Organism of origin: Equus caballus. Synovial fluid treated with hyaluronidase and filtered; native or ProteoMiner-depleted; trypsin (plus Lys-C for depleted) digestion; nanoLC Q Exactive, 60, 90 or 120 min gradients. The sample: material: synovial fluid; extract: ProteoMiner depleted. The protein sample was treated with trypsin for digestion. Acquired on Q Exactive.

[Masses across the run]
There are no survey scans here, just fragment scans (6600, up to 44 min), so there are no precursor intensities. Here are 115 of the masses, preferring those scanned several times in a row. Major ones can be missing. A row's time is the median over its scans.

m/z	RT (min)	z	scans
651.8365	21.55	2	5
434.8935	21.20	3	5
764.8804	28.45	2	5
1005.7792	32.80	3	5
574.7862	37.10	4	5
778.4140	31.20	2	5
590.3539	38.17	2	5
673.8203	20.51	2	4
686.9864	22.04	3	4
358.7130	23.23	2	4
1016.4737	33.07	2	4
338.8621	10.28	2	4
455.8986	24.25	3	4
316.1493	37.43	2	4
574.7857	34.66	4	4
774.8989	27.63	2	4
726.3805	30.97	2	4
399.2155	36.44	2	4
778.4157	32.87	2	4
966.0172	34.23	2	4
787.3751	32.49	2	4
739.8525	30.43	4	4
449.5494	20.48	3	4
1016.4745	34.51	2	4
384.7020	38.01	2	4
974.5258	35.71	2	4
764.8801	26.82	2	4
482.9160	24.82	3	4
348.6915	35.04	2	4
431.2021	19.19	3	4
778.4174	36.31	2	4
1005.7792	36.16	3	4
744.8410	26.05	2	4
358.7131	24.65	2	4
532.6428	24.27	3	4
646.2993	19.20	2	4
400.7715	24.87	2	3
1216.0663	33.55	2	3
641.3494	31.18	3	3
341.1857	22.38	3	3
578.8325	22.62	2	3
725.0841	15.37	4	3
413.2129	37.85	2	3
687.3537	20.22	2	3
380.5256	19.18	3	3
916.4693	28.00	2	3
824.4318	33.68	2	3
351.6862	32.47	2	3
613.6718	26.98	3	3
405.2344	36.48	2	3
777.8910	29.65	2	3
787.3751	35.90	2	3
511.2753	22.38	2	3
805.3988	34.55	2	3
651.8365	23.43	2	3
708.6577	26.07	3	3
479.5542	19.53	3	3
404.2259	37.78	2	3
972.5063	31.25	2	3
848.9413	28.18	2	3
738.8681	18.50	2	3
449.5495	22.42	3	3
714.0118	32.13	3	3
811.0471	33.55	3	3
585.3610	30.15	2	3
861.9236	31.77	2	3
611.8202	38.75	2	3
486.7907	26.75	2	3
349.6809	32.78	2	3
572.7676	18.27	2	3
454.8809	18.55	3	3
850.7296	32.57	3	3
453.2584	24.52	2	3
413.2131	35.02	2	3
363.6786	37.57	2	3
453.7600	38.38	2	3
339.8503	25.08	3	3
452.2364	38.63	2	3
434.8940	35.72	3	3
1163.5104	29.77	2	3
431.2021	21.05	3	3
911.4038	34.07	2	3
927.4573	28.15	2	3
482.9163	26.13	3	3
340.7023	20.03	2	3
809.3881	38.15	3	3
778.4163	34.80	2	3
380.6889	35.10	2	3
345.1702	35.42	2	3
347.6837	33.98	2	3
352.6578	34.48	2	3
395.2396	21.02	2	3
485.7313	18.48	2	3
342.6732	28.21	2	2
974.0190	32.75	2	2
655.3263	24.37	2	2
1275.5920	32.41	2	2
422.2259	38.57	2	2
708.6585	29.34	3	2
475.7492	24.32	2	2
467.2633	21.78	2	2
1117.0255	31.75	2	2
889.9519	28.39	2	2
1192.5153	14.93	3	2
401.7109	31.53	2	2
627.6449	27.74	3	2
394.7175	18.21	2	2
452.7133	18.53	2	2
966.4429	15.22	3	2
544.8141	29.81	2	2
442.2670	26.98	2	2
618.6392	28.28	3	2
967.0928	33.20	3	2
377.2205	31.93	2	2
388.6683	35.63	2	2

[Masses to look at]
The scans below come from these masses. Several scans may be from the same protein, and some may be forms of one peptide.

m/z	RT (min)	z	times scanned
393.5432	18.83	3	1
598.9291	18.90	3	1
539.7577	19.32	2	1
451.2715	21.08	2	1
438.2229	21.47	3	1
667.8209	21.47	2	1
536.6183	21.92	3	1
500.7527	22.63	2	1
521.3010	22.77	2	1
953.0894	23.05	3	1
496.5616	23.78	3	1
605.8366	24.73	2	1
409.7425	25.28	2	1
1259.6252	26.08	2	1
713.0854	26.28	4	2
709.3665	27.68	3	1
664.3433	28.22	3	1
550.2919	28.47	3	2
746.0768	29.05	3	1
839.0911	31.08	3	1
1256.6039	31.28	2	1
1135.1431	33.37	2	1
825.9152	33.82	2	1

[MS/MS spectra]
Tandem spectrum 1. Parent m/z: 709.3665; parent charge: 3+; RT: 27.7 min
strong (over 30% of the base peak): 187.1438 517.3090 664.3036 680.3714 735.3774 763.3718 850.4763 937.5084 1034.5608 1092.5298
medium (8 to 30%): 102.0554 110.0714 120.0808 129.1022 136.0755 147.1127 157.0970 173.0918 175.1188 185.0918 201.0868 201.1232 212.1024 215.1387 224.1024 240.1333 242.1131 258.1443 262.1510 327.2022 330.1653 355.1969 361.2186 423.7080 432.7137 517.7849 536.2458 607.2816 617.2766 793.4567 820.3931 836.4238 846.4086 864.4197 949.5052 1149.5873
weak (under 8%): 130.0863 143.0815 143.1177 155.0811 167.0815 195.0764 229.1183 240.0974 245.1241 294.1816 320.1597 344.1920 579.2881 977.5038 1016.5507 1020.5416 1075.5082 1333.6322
Proposed sequence: RESYAGVTLDPSGIYGVVSR (confident)
Peak labels: 175.12 y1, 262.15 y2, 361.22 y3, 517.31 y5, 680.37 y6, 793.46 y7, 850.48 y8, 937.51 y9, 1034.56 y10, 517.78 y10^2, 1149.59 y11, 536.25 b4, 607.28 b5, 664.30 b6, 763.37 b7, 864.42 b8, 432.71 b8^2, 977.50 b9, 1092.53 b10, 1333.63 b13, 245.12 y2-17, 344.19 y3-17, 1016.55 y10-18, 846.41 b8-18, 423.71 b8-18^2, 1075.51 b10-17, 579.29 a5, 735.38 a7, 836.42 a8, 949.51 a9, 129.10 int(GV-28), 157.10 int(GV), 167.08 int(PS-18), 185.09 int(PS), 187.14 int(TL-28), 201.12 int(VT), 215.14 int(TL), 224.10 int(PSG-18), 229.12 int(LD), 240.13 int(GVT-18), 242.11 int(PSG), 258.14 int(GVT), 320.16 int(YGV), 330.17 int(TLD), 355.20 int(PSGI), 102.06 immonium E, 136.08 immonium Y

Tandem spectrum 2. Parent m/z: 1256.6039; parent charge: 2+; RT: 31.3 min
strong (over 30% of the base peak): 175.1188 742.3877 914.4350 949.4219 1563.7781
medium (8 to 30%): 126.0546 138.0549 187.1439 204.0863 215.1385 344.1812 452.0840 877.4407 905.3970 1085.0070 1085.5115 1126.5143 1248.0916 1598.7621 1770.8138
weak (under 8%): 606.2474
Proposed sequence: TLEIPGNSDPNIIPDGDFSSFVR + a sodium ion in place of a proton (+21.982 Da) (site open) (possible)
Peak labels: 175.12 y1, 742.39 y6, 914.44 y8, 1126.51 y10, 1563.78 y14, 1085.01 y20^2, 215.14 b2, 344.18 b3, 949.42 b9, 1598.76 b15, 1770.81 b17, 187.14 a2, 1248.09 p-17^2, 1085.51 y20^2+i

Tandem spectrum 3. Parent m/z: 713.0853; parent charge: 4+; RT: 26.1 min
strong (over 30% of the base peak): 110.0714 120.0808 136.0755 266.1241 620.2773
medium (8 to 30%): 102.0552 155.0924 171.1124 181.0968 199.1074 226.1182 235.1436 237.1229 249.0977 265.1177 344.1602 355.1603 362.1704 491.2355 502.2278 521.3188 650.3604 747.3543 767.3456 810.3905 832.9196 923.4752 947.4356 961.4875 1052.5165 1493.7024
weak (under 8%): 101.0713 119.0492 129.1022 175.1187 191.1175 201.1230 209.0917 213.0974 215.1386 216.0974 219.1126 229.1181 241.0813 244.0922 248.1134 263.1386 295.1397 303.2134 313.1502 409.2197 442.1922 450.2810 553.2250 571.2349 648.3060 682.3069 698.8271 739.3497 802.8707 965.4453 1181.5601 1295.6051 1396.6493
Proposed sequence: HQPQEFPTYVEPTNEEIC[Carbamidomethyl]EAFRK (confident)
Peak labels: 303.21 y2, 450.28 y3, 521.32 y4, 650.36 y5, 810.39 y6, 923.48 y7, 1052.52 y8, 1181.56 y9, 1295.61 y10, 648.31 y10^2, 1396.65 y11, 698.83 y11^2, 1493.70 y12, 747.35 y12^2, 266.12 b2, 491.24 b4, 620.28 b5, 767.35 b6, 965.45 b8, 129.10 y1-18, 802.87 y13-18^2, 248.11 b2-18, 249.10 b2-17, 947.44 b8-18, 739.35 a6, 171.11 int(PT-28), 181.10 int(PT-18), 191.12 int(AF-28), 199.11 int(PT), 201.12 int(VE-28), 216.10 int(TN), 219.11 int(AF), 226.12 int(QP), 229.12 int(VE), 235.14 int(YV-28), 237.12 int(TY-28), 244.09 int(NE), 263.14 int(YV), 265.12 int(TY), 295.14 int(PTN-18), 313.15 int(PTN), 344.16 int(PTY-18), 355.16 int(PQE), 362.17 int(PTY), 442.19 int(EPTN), 502.23 int(PQEF), 571.23 int(PTNEE), 101.07 immonium Q, 102.06 immonium E, 110.07 immonium H, 120.08 immonium F, 136.08 immonium Y

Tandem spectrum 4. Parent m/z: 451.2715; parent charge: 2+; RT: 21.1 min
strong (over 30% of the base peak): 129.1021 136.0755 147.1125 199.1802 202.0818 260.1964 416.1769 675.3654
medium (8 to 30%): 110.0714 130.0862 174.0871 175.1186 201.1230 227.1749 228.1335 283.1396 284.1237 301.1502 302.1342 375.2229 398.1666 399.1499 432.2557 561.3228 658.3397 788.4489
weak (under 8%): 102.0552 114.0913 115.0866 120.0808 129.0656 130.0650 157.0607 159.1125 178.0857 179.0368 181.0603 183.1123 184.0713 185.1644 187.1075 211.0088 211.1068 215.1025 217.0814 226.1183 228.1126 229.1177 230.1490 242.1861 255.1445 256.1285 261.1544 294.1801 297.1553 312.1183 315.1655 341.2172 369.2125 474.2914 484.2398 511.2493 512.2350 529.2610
Proposed sequence: IINSVDIK (confident)
Peak labels: 147.11 y1, 260.20 y2, 375.22 y3, 474.29 y4, 561.32 y5, 675.37 y6, 788.45 y7, 227.17 b2, 341.22 b3, 129.10 y1-18, 130.09 y1-17, 242.19 y2-18, 658.34 y6-17, 199.18 a2, 159.11 int(SV-28), 174.09 int(NS-28), 184.07 int(NS-18), 187.11 int(SV), 201.12 int(DI-28), 202.08 int(NS), 215.10 int(VD), 228.13 int(IN), 229.12 int(DI), 283.14 int(NSV-18), 284.12 int(SVD-18), 297.16 int(INS-18), 301.15 int(NSV), 302.13 int(SVD), 315.17 int(INS), 416.18 int(NSVD)

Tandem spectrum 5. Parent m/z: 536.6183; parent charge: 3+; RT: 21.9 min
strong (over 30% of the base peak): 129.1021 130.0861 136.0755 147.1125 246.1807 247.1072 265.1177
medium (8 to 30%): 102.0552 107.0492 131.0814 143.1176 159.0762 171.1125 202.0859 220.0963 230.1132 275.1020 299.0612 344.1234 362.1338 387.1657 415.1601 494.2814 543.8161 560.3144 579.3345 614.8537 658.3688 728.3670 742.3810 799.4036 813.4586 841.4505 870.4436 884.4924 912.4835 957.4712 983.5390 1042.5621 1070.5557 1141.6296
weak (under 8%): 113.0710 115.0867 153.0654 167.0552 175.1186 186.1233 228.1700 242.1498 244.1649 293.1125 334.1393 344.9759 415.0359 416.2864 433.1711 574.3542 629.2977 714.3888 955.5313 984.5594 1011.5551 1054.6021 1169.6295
Proposed sequence: EYSAAVARGESAGLVK (confident)
Peak labels: 147.11 y1, 246.18 y2, 416.29 y4, 244.16 y5^2, 574.35 y6, 494.28 y10^2, 543.82 y11^2, 579.33 y12^2, 614.85 y13^2, 658.37 y14^2, 293.11 b2, 129.10 y1-18, 130.09 y1-17, 228.17 y2-18, 275.10 b2-18, 362.13 b3-18, 433.17 b4-18, 102.06 a1, 265.12 a2, 131.08 int(SA-28), 143.12 int(AV-28), 159.08 int(SA), 171.11 int(AV), 230.11 int(SAA), 242.15 int(AAV), 136.08 immonium Y

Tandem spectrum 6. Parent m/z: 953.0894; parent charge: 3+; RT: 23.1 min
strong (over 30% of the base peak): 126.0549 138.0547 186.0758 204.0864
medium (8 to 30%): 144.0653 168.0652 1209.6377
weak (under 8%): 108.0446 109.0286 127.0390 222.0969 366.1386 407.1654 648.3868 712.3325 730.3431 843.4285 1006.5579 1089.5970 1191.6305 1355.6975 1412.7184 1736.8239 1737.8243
Proposed sequence: no reliable match

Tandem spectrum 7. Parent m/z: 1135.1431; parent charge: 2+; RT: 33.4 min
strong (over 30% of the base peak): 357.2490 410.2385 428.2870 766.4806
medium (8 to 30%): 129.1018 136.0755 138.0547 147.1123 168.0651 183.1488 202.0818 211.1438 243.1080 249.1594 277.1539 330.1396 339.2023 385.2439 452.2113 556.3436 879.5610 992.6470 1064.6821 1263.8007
Proposed sequence: IYSNQSALESLALIPLQAPLK (probable)
Peak labels: 147.11 y1, 357.25 y3, 428.29 y4, 556.34 y5, 766.48 y7, 879.56 y8, 992.65 y9, 1263.80 y12, 277.15 b2, 129.10 y1-18, 249.16 a2, 183.15 int(IP-28), 202.08 int(SN), 211.14 int(IP), 243.11 int(NQ), 330.14 int(SNQ), 339.20 int(PLQ), 385.24 int(SLAL), 410.24 int(PLQA), 136.08 immonium Y

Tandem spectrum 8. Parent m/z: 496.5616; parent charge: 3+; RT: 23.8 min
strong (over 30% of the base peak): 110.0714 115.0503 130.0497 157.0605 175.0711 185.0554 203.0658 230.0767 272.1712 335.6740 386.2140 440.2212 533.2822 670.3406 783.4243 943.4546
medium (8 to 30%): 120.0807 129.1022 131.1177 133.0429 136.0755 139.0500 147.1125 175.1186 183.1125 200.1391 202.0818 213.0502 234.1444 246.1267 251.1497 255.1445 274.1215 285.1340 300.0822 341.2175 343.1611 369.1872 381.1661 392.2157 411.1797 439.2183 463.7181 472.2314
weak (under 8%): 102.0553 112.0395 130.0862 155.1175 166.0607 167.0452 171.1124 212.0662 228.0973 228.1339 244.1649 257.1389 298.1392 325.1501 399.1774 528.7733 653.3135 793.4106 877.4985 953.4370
Proposed sequence: DSDNLC[Carbamidomethyl]LHFNPR (confident)
Peak labels: 175.12 y1, 272.17 y2, 386.21 y3, 533.28 y4, 670.34 y5, 335.67 y5^2, 783.42 y6, 392.22 y6^2, 943.45 y7, 472.23 y7^2, 528.77 y8^2, 203.07 b2, 255.14 y2-17, 369.19 y3-17, 653.31 y5-17, 463.72 y7-17^2, 185.06 b2-18, 300.08 b3-18, 175.07 a2, 200.14 int(NL-28), 202.08 int(DN-28), 228.13 int(NL), 230.08 int(DN), 246.13 int(LC[Carbamidomethyl]-28), 251.15 int(LH), 257.14 int(HF-28), 274.12 int(LC[Carbamidomethyl]), 285.13 int(HF), 343.16 int(DNL), 399.18 int(HFN), 411.18 int(C[Carbamidomethyl]LH), 110.07 immonium H, 120.08 immonium F, 133.04 immonium C(cam)

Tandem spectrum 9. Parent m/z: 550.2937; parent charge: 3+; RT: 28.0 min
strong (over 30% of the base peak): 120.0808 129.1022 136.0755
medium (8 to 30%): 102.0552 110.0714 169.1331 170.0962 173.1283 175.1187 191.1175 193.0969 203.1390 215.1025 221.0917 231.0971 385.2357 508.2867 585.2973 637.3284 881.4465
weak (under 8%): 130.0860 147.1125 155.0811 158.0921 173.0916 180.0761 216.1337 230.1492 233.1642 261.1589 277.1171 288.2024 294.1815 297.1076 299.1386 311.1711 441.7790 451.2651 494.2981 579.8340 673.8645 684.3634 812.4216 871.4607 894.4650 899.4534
Proposed sequence: EARLDVAGSLEGYLR (confident)
Peak labels: 175.12 y1, 288.20 y2, 451.27 y3, 508.29 y4, 637.33 y5, 894.47 y8, 585.30 b5, 684.36 b6, 812.42 b8, 899.45 b9, 158.09 y1-17, 881.45 b9-18, 102.06 a1, 173.09 a2, 871.46 a9, 193.10 int(GY-28), 215.10 int(DV), 221.09 int(GY), 136.08 immonium Y

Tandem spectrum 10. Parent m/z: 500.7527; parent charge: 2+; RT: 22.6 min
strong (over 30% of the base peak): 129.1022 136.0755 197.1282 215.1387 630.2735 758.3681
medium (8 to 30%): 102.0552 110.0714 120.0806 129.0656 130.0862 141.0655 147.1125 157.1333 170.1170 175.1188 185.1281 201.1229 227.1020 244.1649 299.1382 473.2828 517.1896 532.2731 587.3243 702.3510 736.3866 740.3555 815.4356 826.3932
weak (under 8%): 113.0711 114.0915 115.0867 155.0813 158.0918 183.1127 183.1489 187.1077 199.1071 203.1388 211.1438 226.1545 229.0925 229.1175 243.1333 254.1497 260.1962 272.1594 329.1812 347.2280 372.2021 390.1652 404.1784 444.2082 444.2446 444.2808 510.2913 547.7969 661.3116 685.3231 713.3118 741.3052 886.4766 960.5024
Proposed sequence: ELPEYSLK with a sodium ion in place of a proton (+21.982 Da) (unlocalised) (probable)
Peak labels: 147.11 y1, 260.20 y2, 347.23 y3, 510.29 y4, 661.31 y5, 758.37 y6, 243.13 b2, 741.31 b6, 129.10 y1-18, 130.09 y1-17, 740.36 y6-18, 102.06 a1, 215.14 a2, 713.31 a6, 136.08 immonium Y

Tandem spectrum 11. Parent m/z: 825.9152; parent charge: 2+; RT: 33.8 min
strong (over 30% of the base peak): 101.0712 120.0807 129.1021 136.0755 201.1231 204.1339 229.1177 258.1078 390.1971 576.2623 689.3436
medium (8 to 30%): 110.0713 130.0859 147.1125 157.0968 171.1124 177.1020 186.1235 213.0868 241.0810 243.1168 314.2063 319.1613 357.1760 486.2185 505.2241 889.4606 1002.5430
Proposed sequence: DIQEYLSILADADGK (confident)
Peak labels: 147.11 y1, 204.13 y2, 319.16 y3, 390.20 y4, 505.22 y5, 576.26 y6, 689.34 y7, 889.46 y9, 1002.54 y10, 229.12 b2, 357.18 b3, 486.22 b4, 129.10 y1-18, 130.09 y1-17, 186.12 y2-18, 201.12 a2, 258.11 int(QE), 314.21 int(LSI), 101.07 immonium Q, 136.08 immonium Y

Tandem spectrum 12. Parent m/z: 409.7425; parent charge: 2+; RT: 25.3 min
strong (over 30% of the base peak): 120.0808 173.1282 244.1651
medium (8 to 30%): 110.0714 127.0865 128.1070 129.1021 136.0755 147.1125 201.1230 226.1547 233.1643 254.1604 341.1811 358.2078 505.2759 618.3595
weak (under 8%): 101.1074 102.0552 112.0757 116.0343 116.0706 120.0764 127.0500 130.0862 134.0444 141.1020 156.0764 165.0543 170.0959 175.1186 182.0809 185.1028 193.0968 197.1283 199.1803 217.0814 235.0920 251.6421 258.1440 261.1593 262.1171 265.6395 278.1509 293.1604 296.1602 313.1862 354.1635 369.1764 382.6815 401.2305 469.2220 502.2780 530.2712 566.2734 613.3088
Proposed sequence: SLLFNPK (confident)
Peak labels: 147.11 y1, 244.17 y2, 358.21 y3, 505.28 y4, 618.36 y5, 201.12 b2, 129.10 y1-18, 130.09 y1-17, 226.15 y2-18, 341.18 y3-17, 173.13 a2, 401.23 p-17^2, 233.16 int(LF-28), 261.16 int(LF), 262.12 int(FN), 101.11 immonium K, 120.08 immonium F

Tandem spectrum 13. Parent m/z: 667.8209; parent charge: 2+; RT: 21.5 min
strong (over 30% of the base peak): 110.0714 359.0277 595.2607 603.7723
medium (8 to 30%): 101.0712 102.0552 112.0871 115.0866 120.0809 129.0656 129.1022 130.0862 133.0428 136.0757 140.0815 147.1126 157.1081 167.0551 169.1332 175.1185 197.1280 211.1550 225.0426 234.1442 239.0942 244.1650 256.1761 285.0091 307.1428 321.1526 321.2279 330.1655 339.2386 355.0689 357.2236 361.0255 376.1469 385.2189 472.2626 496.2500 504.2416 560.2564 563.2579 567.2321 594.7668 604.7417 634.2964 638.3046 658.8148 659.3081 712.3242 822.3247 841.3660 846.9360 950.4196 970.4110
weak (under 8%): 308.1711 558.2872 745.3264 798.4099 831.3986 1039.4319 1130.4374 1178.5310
Proposed sequence: not identified

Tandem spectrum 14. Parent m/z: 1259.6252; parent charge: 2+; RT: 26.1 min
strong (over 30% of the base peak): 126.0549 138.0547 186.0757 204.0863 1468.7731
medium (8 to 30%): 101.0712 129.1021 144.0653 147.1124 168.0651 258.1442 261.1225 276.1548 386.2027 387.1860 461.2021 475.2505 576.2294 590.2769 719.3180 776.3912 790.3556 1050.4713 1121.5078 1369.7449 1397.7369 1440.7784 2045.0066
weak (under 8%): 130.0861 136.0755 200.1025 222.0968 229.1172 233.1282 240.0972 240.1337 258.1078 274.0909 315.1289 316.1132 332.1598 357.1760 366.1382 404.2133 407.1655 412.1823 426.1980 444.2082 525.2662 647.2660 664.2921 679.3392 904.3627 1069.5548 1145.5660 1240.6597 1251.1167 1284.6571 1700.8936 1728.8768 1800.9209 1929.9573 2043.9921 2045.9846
Proposed sequence: IDQSVEQLRSQLAPYAEDAQEK (confident)
Peak labels: 147.11 y1, 276.15 y2, 404.21 y3, 475.25 y4, 590.28 y5, 719.32 y6, 790.36 y7, 1050.47 y9, 1121.51 y10, 1145.57 y20^2, 229.12 b2, 357.18 b3, 444.21 b4, 1069.55 b9, 1284.66 b11, 1397.74 b12, 1468.77 b13, 1728.88 b15, 2043.99 b18, 129.10 y1-18, 130.09 y1-17, 258.14 y2-18, 386.20 y3-18, 387.19 y3-17, 426.20 b4-18, 525.27 b5-18, 1369.74 a12, 1440.78 a13, 1700.89 a15, 1251.12 p-17^2, 315.13 int(DAQ), 316.11 int(AED), 332.16 int(APY), 461.20 int(PYAE), 576.23 int(PYAED), 647.27 int(PYAEDA), 101.07 immonium Q, 136.08 immonium Y, 2045.01 b18+i

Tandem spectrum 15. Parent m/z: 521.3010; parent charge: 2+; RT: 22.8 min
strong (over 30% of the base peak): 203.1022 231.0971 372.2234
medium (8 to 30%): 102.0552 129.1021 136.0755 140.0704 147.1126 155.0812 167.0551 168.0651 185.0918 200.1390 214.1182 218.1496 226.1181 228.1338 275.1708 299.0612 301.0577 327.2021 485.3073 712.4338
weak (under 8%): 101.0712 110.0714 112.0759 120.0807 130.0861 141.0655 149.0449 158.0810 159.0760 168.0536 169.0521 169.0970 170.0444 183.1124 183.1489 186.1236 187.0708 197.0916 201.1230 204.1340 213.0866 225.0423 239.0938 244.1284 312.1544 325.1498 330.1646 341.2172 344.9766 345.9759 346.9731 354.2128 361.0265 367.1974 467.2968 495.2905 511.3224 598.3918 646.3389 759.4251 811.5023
Proposed sequence: TEVNILPGAK (confident)
Peak labels: 147.11 y1, 218.15 y2, 275.17 y3, 372.22 y4, 485.31 y5, 598.39 y6, 712.43 y7, 811.50 y8, 231.10 b2, 330.16 b3, 129.10 y1-18, 130.09 y1-17, 200.14 y2-18, 201.12 y2-17, 354.21 y4-18, 213.09 b2-18, 312.15 b3-18, 203.10 a2, 155.08 int(PG), 186.12 int(VN-28), 214.12 int(VN), 226.12 int(PGA), 228.13 int(NI), 327.20 int(VNI), 341.22 int(NIL), 102.06 immonium E

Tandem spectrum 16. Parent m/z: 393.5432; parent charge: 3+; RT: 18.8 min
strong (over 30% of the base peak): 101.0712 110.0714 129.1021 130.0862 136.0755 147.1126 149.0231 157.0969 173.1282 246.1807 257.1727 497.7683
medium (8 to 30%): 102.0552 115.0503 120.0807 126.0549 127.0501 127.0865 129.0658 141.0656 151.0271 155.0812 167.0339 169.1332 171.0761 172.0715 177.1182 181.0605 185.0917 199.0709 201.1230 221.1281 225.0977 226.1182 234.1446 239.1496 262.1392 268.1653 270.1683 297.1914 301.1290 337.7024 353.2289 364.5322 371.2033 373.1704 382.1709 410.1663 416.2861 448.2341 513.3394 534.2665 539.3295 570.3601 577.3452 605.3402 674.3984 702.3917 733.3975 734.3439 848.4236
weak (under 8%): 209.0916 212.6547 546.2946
Proposed sequence: SPVRVSYQDK (confident)
Peak labels: 147.11 y1, 262.14 y2, 448.23 y7^2, 497.77 y8^2, 546.29 y9^2, 364.53 y9^3, 185.09 b2, 539.33 b5, 270.17 b5^2, 129.10 y1-18, 130.09 y1-17, 373.17 y3-17, 157.10 a2, 353.23 int(PVR), 702.39 int(PVRVSY), 101.07 immonium Q, 136.08 immonium Y

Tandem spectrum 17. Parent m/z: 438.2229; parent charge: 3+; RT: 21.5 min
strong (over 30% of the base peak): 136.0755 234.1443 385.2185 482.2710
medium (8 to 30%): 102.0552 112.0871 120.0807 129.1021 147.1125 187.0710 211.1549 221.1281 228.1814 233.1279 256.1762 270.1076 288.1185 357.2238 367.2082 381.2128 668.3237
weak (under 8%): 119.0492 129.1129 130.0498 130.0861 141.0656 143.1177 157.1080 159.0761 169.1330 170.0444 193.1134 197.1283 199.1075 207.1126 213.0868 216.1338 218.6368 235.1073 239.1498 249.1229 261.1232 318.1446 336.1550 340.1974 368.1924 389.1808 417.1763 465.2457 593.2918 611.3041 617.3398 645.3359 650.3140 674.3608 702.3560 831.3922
Proposed sequence: RVEPYGETFSK (confident)
Peak labels: 147.11 y1, 234.14 y2, 381.21 y3, 611.30 y5, 668.32 y6, 256.18 b2, 385.22 b3, 193.11 b3^2, 482.27 b4, 645.34 b5, 702.36 b6, 831.39 b7, 129.10 y1-18, 130.09 y1-17, 216.13 y2-18, 593.29 y5-18, 650.31 y6-18, 239.15 b2-17, 120.08 b2-17^2, 367.21 b3-18, 368.19 b3-17, 465.25 b4-17, 233.13 b4-17^2, 129.11 a1, 228.18 a2, 357.22 a3, 617.34 a5, 674.36 a6, 159.08 int(GE-28), 187.07 int(GE), 207.11 int(FS-28), 221.13 int(TF-28), 235.11 int(FS), 249.12 int(TF), 261.12 int(PY), 270.11 int(GET-18), 288.12 int(GET), 318.14 int(PYG), 336.16 int(TFS), 102.06 immonium E, 112.09 immonium R-17, 136.08 immonium Y

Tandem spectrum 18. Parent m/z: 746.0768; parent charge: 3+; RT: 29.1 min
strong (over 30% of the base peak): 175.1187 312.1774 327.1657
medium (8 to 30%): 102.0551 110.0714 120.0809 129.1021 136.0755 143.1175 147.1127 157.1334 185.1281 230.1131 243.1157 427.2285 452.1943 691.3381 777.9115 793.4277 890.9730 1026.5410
Proposed sequence: LATGINLFTNRLEGPVLDHR (probable)
Peak labels: 175.12 y1, 312.18 y2, 793.43 y7, 890.97 y15^2, 1026.54 y18^2, 185.13 b2, 157.13 a2, 230.11 int(ATG), 102.06 immonium E, 110.07 immonium H, 120.08 immonium F

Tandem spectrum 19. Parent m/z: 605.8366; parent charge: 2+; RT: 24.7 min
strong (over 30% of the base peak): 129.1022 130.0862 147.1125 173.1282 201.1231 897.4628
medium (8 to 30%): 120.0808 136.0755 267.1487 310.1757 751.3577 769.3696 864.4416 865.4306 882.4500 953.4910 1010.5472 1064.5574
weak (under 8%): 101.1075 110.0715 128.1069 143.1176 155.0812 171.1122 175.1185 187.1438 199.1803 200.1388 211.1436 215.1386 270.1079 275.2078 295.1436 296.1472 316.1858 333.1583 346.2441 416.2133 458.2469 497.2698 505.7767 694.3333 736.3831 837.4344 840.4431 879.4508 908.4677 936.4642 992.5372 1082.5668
Proposed sequence: SLLGTLEEAKK and a sodium ion in place of a proton (+21.982 Da), position not fixed by the fragments (probable)
Peak labels: 147.11 y1, 275.21 y2, 346.24 y3, 497.27 y4, 840.44 y7, 897.46 y8, 1010.55 y9, 505.78 y9^2, 201.12 b2, 865.43 b8, 936.46 b9, 1064.56 b10, 129.10 y1-18, 130.09 y1-17, 879.45 y8-18, 992.54 y9-18, 173.13 a2, 837.43 a8, 908.47 a9, 143.12 int(LG-28), 171.11 int(LG), 187.14 int(TL-28), 200.14 int(AK), 215.14 int(TL), 101.11 immonium K

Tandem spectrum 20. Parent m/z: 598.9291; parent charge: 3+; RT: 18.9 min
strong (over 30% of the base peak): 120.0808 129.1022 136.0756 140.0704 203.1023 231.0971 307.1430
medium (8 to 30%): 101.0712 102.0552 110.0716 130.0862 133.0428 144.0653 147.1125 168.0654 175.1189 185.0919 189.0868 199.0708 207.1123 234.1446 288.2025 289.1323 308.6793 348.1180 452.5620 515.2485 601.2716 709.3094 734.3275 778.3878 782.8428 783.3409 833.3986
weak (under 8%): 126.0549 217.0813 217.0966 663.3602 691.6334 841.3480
Proposed sequence: TEFSEGDNHDRTVC[Carbamidomethyl]K (confident)
Peak labels: 147.11 y1, 307.14 y2, 663.36 y5, 778.39 y6, 515.25 y8^2, 601.27 y10^2, 709.31 y12^2, 782.84 y13^2, 231.10 b2, 129.10 y1-18, 130.09 y1-17, 289.13 y2-18, 203.10 a2, 189.09 int(SE-28), 199.07 int(SE-18), 217.08 int(SE), 102.06 immonium E, 110.07 immonium H, 120.08 immonium F, 133.04 immonium C(cam), 783.34 y13^2+i

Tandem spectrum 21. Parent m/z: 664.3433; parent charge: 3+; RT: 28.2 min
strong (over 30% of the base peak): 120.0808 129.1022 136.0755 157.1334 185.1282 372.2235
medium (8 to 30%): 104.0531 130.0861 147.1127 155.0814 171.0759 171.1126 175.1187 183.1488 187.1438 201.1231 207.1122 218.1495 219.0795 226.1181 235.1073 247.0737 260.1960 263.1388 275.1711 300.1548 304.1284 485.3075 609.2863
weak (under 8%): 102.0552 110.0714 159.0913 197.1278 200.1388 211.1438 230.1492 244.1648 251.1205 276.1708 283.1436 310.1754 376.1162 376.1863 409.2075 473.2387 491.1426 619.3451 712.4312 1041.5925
Compared with scan 15, this peptide measures about 949.42 Da heavier. Shared peaks include that scan's y1, y2, y3, y4, y5 and y7.
Proposed sequence: ALDMEDFKTEVNILPGAK (confident)
Peak labels: 147.11 y1, 218.15 y2, 275.17 y3, 372.22 y4, 485.31 y5, 712.43 y7, 1041.59 y10, 185.13 b2, 300.15 b3, 129.10 y1-18, 130.09 y1-17, 200.14 y2-18, 201.12 y2-17, 157.13 a2, 155.08 int(PG), 183.15 int(LP-28), 211.14 int(LP), 219.08 int(DM-28), 226.12 int(PGA), 230.15 int(KT), 247.07 int(DM), 276.17 int(FK), 376.12 int(DME), 491.14 int(DMED), 102.06 immonium E, 104.05 immonium M, 120.08 immonium F

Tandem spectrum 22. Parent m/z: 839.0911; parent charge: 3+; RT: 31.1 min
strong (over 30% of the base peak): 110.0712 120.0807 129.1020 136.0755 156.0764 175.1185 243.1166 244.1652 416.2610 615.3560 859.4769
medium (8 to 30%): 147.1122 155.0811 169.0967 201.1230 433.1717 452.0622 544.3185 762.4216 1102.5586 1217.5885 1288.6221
Proposed sequence: VSNGAGPM[Oxidation]VVSLVADENPFAQGALR (probable)
Peak labels: 175.12 y1, 416.26 y4, 544.32 y5, 615.36 y6, 762.42 y7, 859.48 y8, 1102.56 y10, 1217.59 y11, 1288.62 y12, 169.10 b2-18, 155.08 int(GP), 201.12 int(SL), 120.08 immonium F

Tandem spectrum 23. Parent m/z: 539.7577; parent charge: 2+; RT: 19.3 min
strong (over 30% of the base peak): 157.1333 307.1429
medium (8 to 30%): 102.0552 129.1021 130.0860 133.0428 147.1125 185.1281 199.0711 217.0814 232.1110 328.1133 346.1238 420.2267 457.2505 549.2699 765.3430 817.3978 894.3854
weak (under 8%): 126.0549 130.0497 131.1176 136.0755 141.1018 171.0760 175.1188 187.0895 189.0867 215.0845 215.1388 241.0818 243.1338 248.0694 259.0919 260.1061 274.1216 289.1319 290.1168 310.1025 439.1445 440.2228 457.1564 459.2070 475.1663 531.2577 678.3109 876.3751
Proposed sequence: no reliable match

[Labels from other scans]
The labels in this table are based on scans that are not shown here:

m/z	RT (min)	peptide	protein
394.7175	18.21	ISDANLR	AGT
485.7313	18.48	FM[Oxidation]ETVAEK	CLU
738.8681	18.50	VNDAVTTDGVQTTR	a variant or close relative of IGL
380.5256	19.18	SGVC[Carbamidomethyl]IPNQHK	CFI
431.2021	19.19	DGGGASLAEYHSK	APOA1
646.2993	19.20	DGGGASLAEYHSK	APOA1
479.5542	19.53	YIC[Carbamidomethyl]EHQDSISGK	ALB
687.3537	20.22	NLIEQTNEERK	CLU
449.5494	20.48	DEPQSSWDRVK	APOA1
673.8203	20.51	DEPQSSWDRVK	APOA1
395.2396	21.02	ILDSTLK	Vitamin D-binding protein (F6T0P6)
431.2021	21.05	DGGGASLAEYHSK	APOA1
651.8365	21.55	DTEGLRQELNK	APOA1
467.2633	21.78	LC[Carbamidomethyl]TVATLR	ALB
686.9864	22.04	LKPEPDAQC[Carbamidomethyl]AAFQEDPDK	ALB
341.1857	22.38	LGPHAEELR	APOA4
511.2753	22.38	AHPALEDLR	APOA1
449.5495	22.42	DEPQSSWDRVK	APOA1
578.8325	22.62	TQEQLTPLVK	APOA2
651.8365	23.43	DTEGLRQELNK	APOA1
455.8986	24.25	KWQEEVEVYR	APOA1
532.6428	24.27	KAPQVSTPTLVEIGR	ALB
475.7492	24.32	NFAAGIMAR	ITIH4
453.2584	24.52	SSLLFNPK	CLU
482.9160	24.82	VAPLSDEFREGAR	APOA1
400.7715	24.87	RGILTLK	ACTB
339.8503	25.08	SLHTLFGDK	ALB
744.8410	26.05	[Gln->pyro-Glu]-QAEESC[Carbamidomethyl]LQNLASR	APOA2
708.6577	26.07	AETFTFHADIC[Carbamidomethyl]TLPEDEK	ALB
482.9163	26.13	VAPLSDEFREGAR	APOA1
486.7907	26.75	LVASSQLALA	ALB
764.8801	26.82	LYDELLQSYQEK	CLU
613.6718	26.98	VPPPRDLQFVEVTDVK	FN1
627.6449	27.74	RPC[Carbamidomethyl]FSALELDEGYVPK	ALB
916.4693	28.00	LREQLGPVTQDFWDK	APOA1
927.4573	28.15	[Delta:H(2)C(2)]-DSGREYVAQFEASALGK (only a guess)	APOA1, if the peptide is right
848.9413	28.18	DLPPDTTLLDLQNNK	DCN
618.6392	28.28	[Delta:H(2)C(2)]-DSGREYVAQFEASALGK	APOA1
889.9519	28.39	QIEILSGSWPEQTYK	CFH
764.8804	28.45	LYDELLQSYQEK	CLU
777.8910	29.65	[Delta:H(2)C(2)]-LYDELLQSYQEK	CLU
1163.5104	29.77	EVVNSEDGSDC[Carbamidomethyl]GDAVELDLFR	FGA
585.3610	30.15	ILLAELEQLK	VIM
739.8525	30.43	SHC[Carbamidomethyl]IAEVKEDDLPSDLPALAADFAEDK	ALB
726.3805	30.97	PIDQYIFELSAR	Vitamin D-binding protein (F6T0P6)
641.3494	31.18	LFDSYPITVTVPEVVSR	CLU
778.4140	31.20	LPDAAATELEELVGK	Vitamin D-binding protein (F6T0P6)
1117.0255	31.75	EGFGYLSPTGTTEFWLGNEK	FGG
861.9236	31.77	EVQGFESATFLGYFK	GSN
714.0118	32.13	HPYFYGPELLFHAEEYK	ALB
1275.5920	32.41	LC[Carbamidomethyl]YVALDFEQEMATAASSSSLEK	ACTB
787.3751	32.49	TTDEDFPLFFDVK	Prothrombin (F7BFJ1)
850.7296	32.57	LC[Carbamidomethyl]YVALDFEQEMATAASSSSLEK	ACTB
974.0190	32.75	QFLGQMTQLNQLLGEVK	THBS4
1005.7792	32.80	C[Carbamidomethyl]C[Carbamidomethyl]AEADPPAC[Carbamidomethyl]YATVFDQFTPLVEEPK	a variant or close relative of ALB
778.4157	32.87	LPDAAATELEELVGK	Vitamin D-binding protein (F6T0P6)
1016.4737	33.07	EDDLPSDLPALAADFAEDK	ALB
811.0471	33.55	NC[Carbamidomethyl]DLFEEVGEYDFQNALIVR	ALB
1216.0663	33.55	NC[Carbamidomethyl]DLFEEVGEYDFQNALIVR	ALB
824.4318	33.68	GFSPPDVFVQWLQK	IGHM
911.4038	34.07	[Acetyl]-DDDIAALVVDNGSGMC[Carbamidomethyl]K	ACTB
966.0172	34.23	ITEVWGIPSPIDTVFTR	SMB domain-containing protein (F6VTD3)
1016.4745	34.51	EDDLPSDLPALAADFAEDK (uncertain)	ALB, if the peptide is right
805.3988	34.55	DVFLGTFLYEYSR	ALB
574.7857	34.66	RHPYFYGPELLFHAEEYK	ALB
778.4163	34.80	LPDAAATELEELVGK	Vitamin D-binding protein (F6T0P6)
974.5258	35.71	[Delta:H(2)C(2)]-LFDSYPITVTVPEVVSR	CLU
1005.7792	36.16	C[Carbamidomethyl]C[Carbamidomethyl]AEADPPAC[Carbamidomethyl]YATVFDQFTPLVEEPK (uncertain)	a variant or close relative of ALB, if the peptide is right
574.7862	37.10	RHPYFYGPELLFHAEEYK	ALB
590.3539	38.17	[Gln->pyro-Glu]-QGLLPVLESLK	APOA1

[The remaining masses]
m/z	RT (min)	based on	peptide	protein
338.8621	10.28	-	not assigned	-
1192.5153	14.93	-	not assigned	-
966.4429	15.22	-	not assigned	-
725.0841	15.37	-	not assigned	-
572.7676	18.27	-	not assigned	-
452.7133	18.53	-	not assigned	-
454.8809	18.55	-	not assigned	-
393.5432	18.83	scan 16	SPVRVSYQDK	SMB domain-containing protein (F6VTD3)
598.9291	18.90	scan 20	TEFSEGDNHDRTVC[Carbamidomethyl]K	CLU
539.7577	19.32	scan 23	not assigned	-
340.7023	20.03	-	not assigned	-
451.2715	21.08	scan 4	IINSVDIK	WDR1
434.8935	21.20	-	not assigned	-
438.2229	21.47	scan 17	RVEPYGETFSK	APOA4
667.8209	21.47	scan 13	not assigned	-
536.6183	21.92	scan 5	EYSAAVARGESAGLVK	ITIH4
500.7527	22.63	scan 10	ELPEYSLK and a sodium ion in place of a proton (+21.982 Da), position not fixed by the fragments	Vitamin D-binding protein (F6T0P6)
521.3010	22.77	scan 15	TEVNILPGAK	ITIH2
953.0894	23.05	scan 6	not assigned	-
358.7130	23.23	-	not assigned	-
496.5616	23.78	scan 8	DSDNLC[Carbamidomethyl]LHFNPR	Galectin (A0A9L0RP68)
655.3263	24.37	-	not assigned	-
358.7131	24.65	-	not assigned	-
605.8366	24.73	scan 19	SLLGTLEEAKK with a sodium ion in place of a proton (+21.982 Da) (unlocalised)	CLU
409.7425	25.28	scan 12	SLLFNPK	CLU
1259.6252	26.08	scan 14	IDQSVEQLRSQLAPYAEDAQEK	APOA4
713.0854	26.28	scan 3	HQPQEFPTYVEPTNEEIC[Carbamidomethyl]EAFRK	Vitamin D-binding protein (F6T0P6)
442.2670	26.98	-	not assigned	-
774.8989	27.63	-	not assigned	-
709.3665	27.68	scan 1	RESYAGVTLDPSGIYGVVSR	Complement C5 (A0A9L0RMF3)
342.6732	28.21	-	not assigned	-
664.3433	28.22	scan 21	ALDMEDFKTEVNILPGAK	ITIH2
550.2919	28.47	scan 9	EARLDVAGSLEGYLR	APOB
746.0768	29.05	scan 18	LATGINLFTNRLEGPVLDHR	C8B
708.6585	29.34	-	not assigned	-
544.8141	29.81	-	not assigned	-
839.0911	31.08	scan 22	VSNGAGPM[Oxidation]VVSLVADENPFAQGALR	GSN
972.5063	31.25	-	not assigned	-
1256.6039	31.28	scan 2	TLEIPGNSDPNIIPDGDFSSFVR, carrying a sodium ion in place of a proton (+21.982 Da) at an undetermined site (only a guess)	C4a anaphylatoxin (A0A9L0R7H5), if the peptide is right
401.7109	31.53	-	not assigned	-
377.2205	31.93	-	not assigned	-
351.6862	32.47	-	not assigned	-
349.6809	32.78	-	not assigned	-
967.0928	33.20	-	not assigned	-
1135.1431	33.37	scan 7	IYSNQSALESLALIPLQAPLK	PLTP
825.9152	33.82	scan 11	DIQEYLSILADADGK	APOB
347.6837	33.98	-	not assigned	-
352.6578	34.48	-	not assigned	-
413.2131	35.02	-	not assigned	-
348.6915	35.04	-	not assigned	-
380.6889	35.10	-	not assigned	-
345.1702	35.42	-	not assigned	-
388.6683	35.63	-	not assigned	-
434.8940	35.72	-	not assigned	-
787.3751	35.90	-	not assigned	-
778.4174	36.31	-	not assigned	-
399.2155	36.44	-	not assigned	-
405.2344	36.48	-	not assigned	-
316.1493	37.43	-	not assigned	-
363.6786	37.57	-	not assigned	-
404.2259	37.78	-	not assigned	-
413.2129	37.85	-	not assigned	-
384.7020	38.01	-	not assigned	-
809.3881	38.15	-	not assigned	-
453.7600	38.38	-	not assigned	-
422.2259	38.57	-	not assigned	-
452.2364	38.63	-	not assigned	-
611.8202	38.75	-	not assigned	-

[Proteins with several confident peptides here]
- Scans 3 and 10: 2 peptides of Vitamin D-binding protein (GC, F6T0P6). These scans cover residues 142-164 and 291-298 of its 488 residues.
- Scans 9 and 11: 2 peptides of Apolipoprotein B (APOB, A0A3Q2HRX3). These scans cover residues 3648-3662 and 4445-4459 of its 4562 residues.
- Scans 12, 19 and 20: 3 peptides of Clusterin (CLU, Q29482). These scans cover residues 68-78, 216-222 and 272-286 of its 449 residues.
- Scans 14 and 17: 2 peptides of Apolipoprotein A-IV (APOA4, A0A5F5PEE6). These scans cover residues 212-233 and 306-316 of its 381 residues.
- Scans 15 and 21: 2 peptides of Inter-alpha-trypsin inhibitor heavy chain 2 (ITIH2, F7DAF6). These scans cover residues 159-176 of its 946 residues.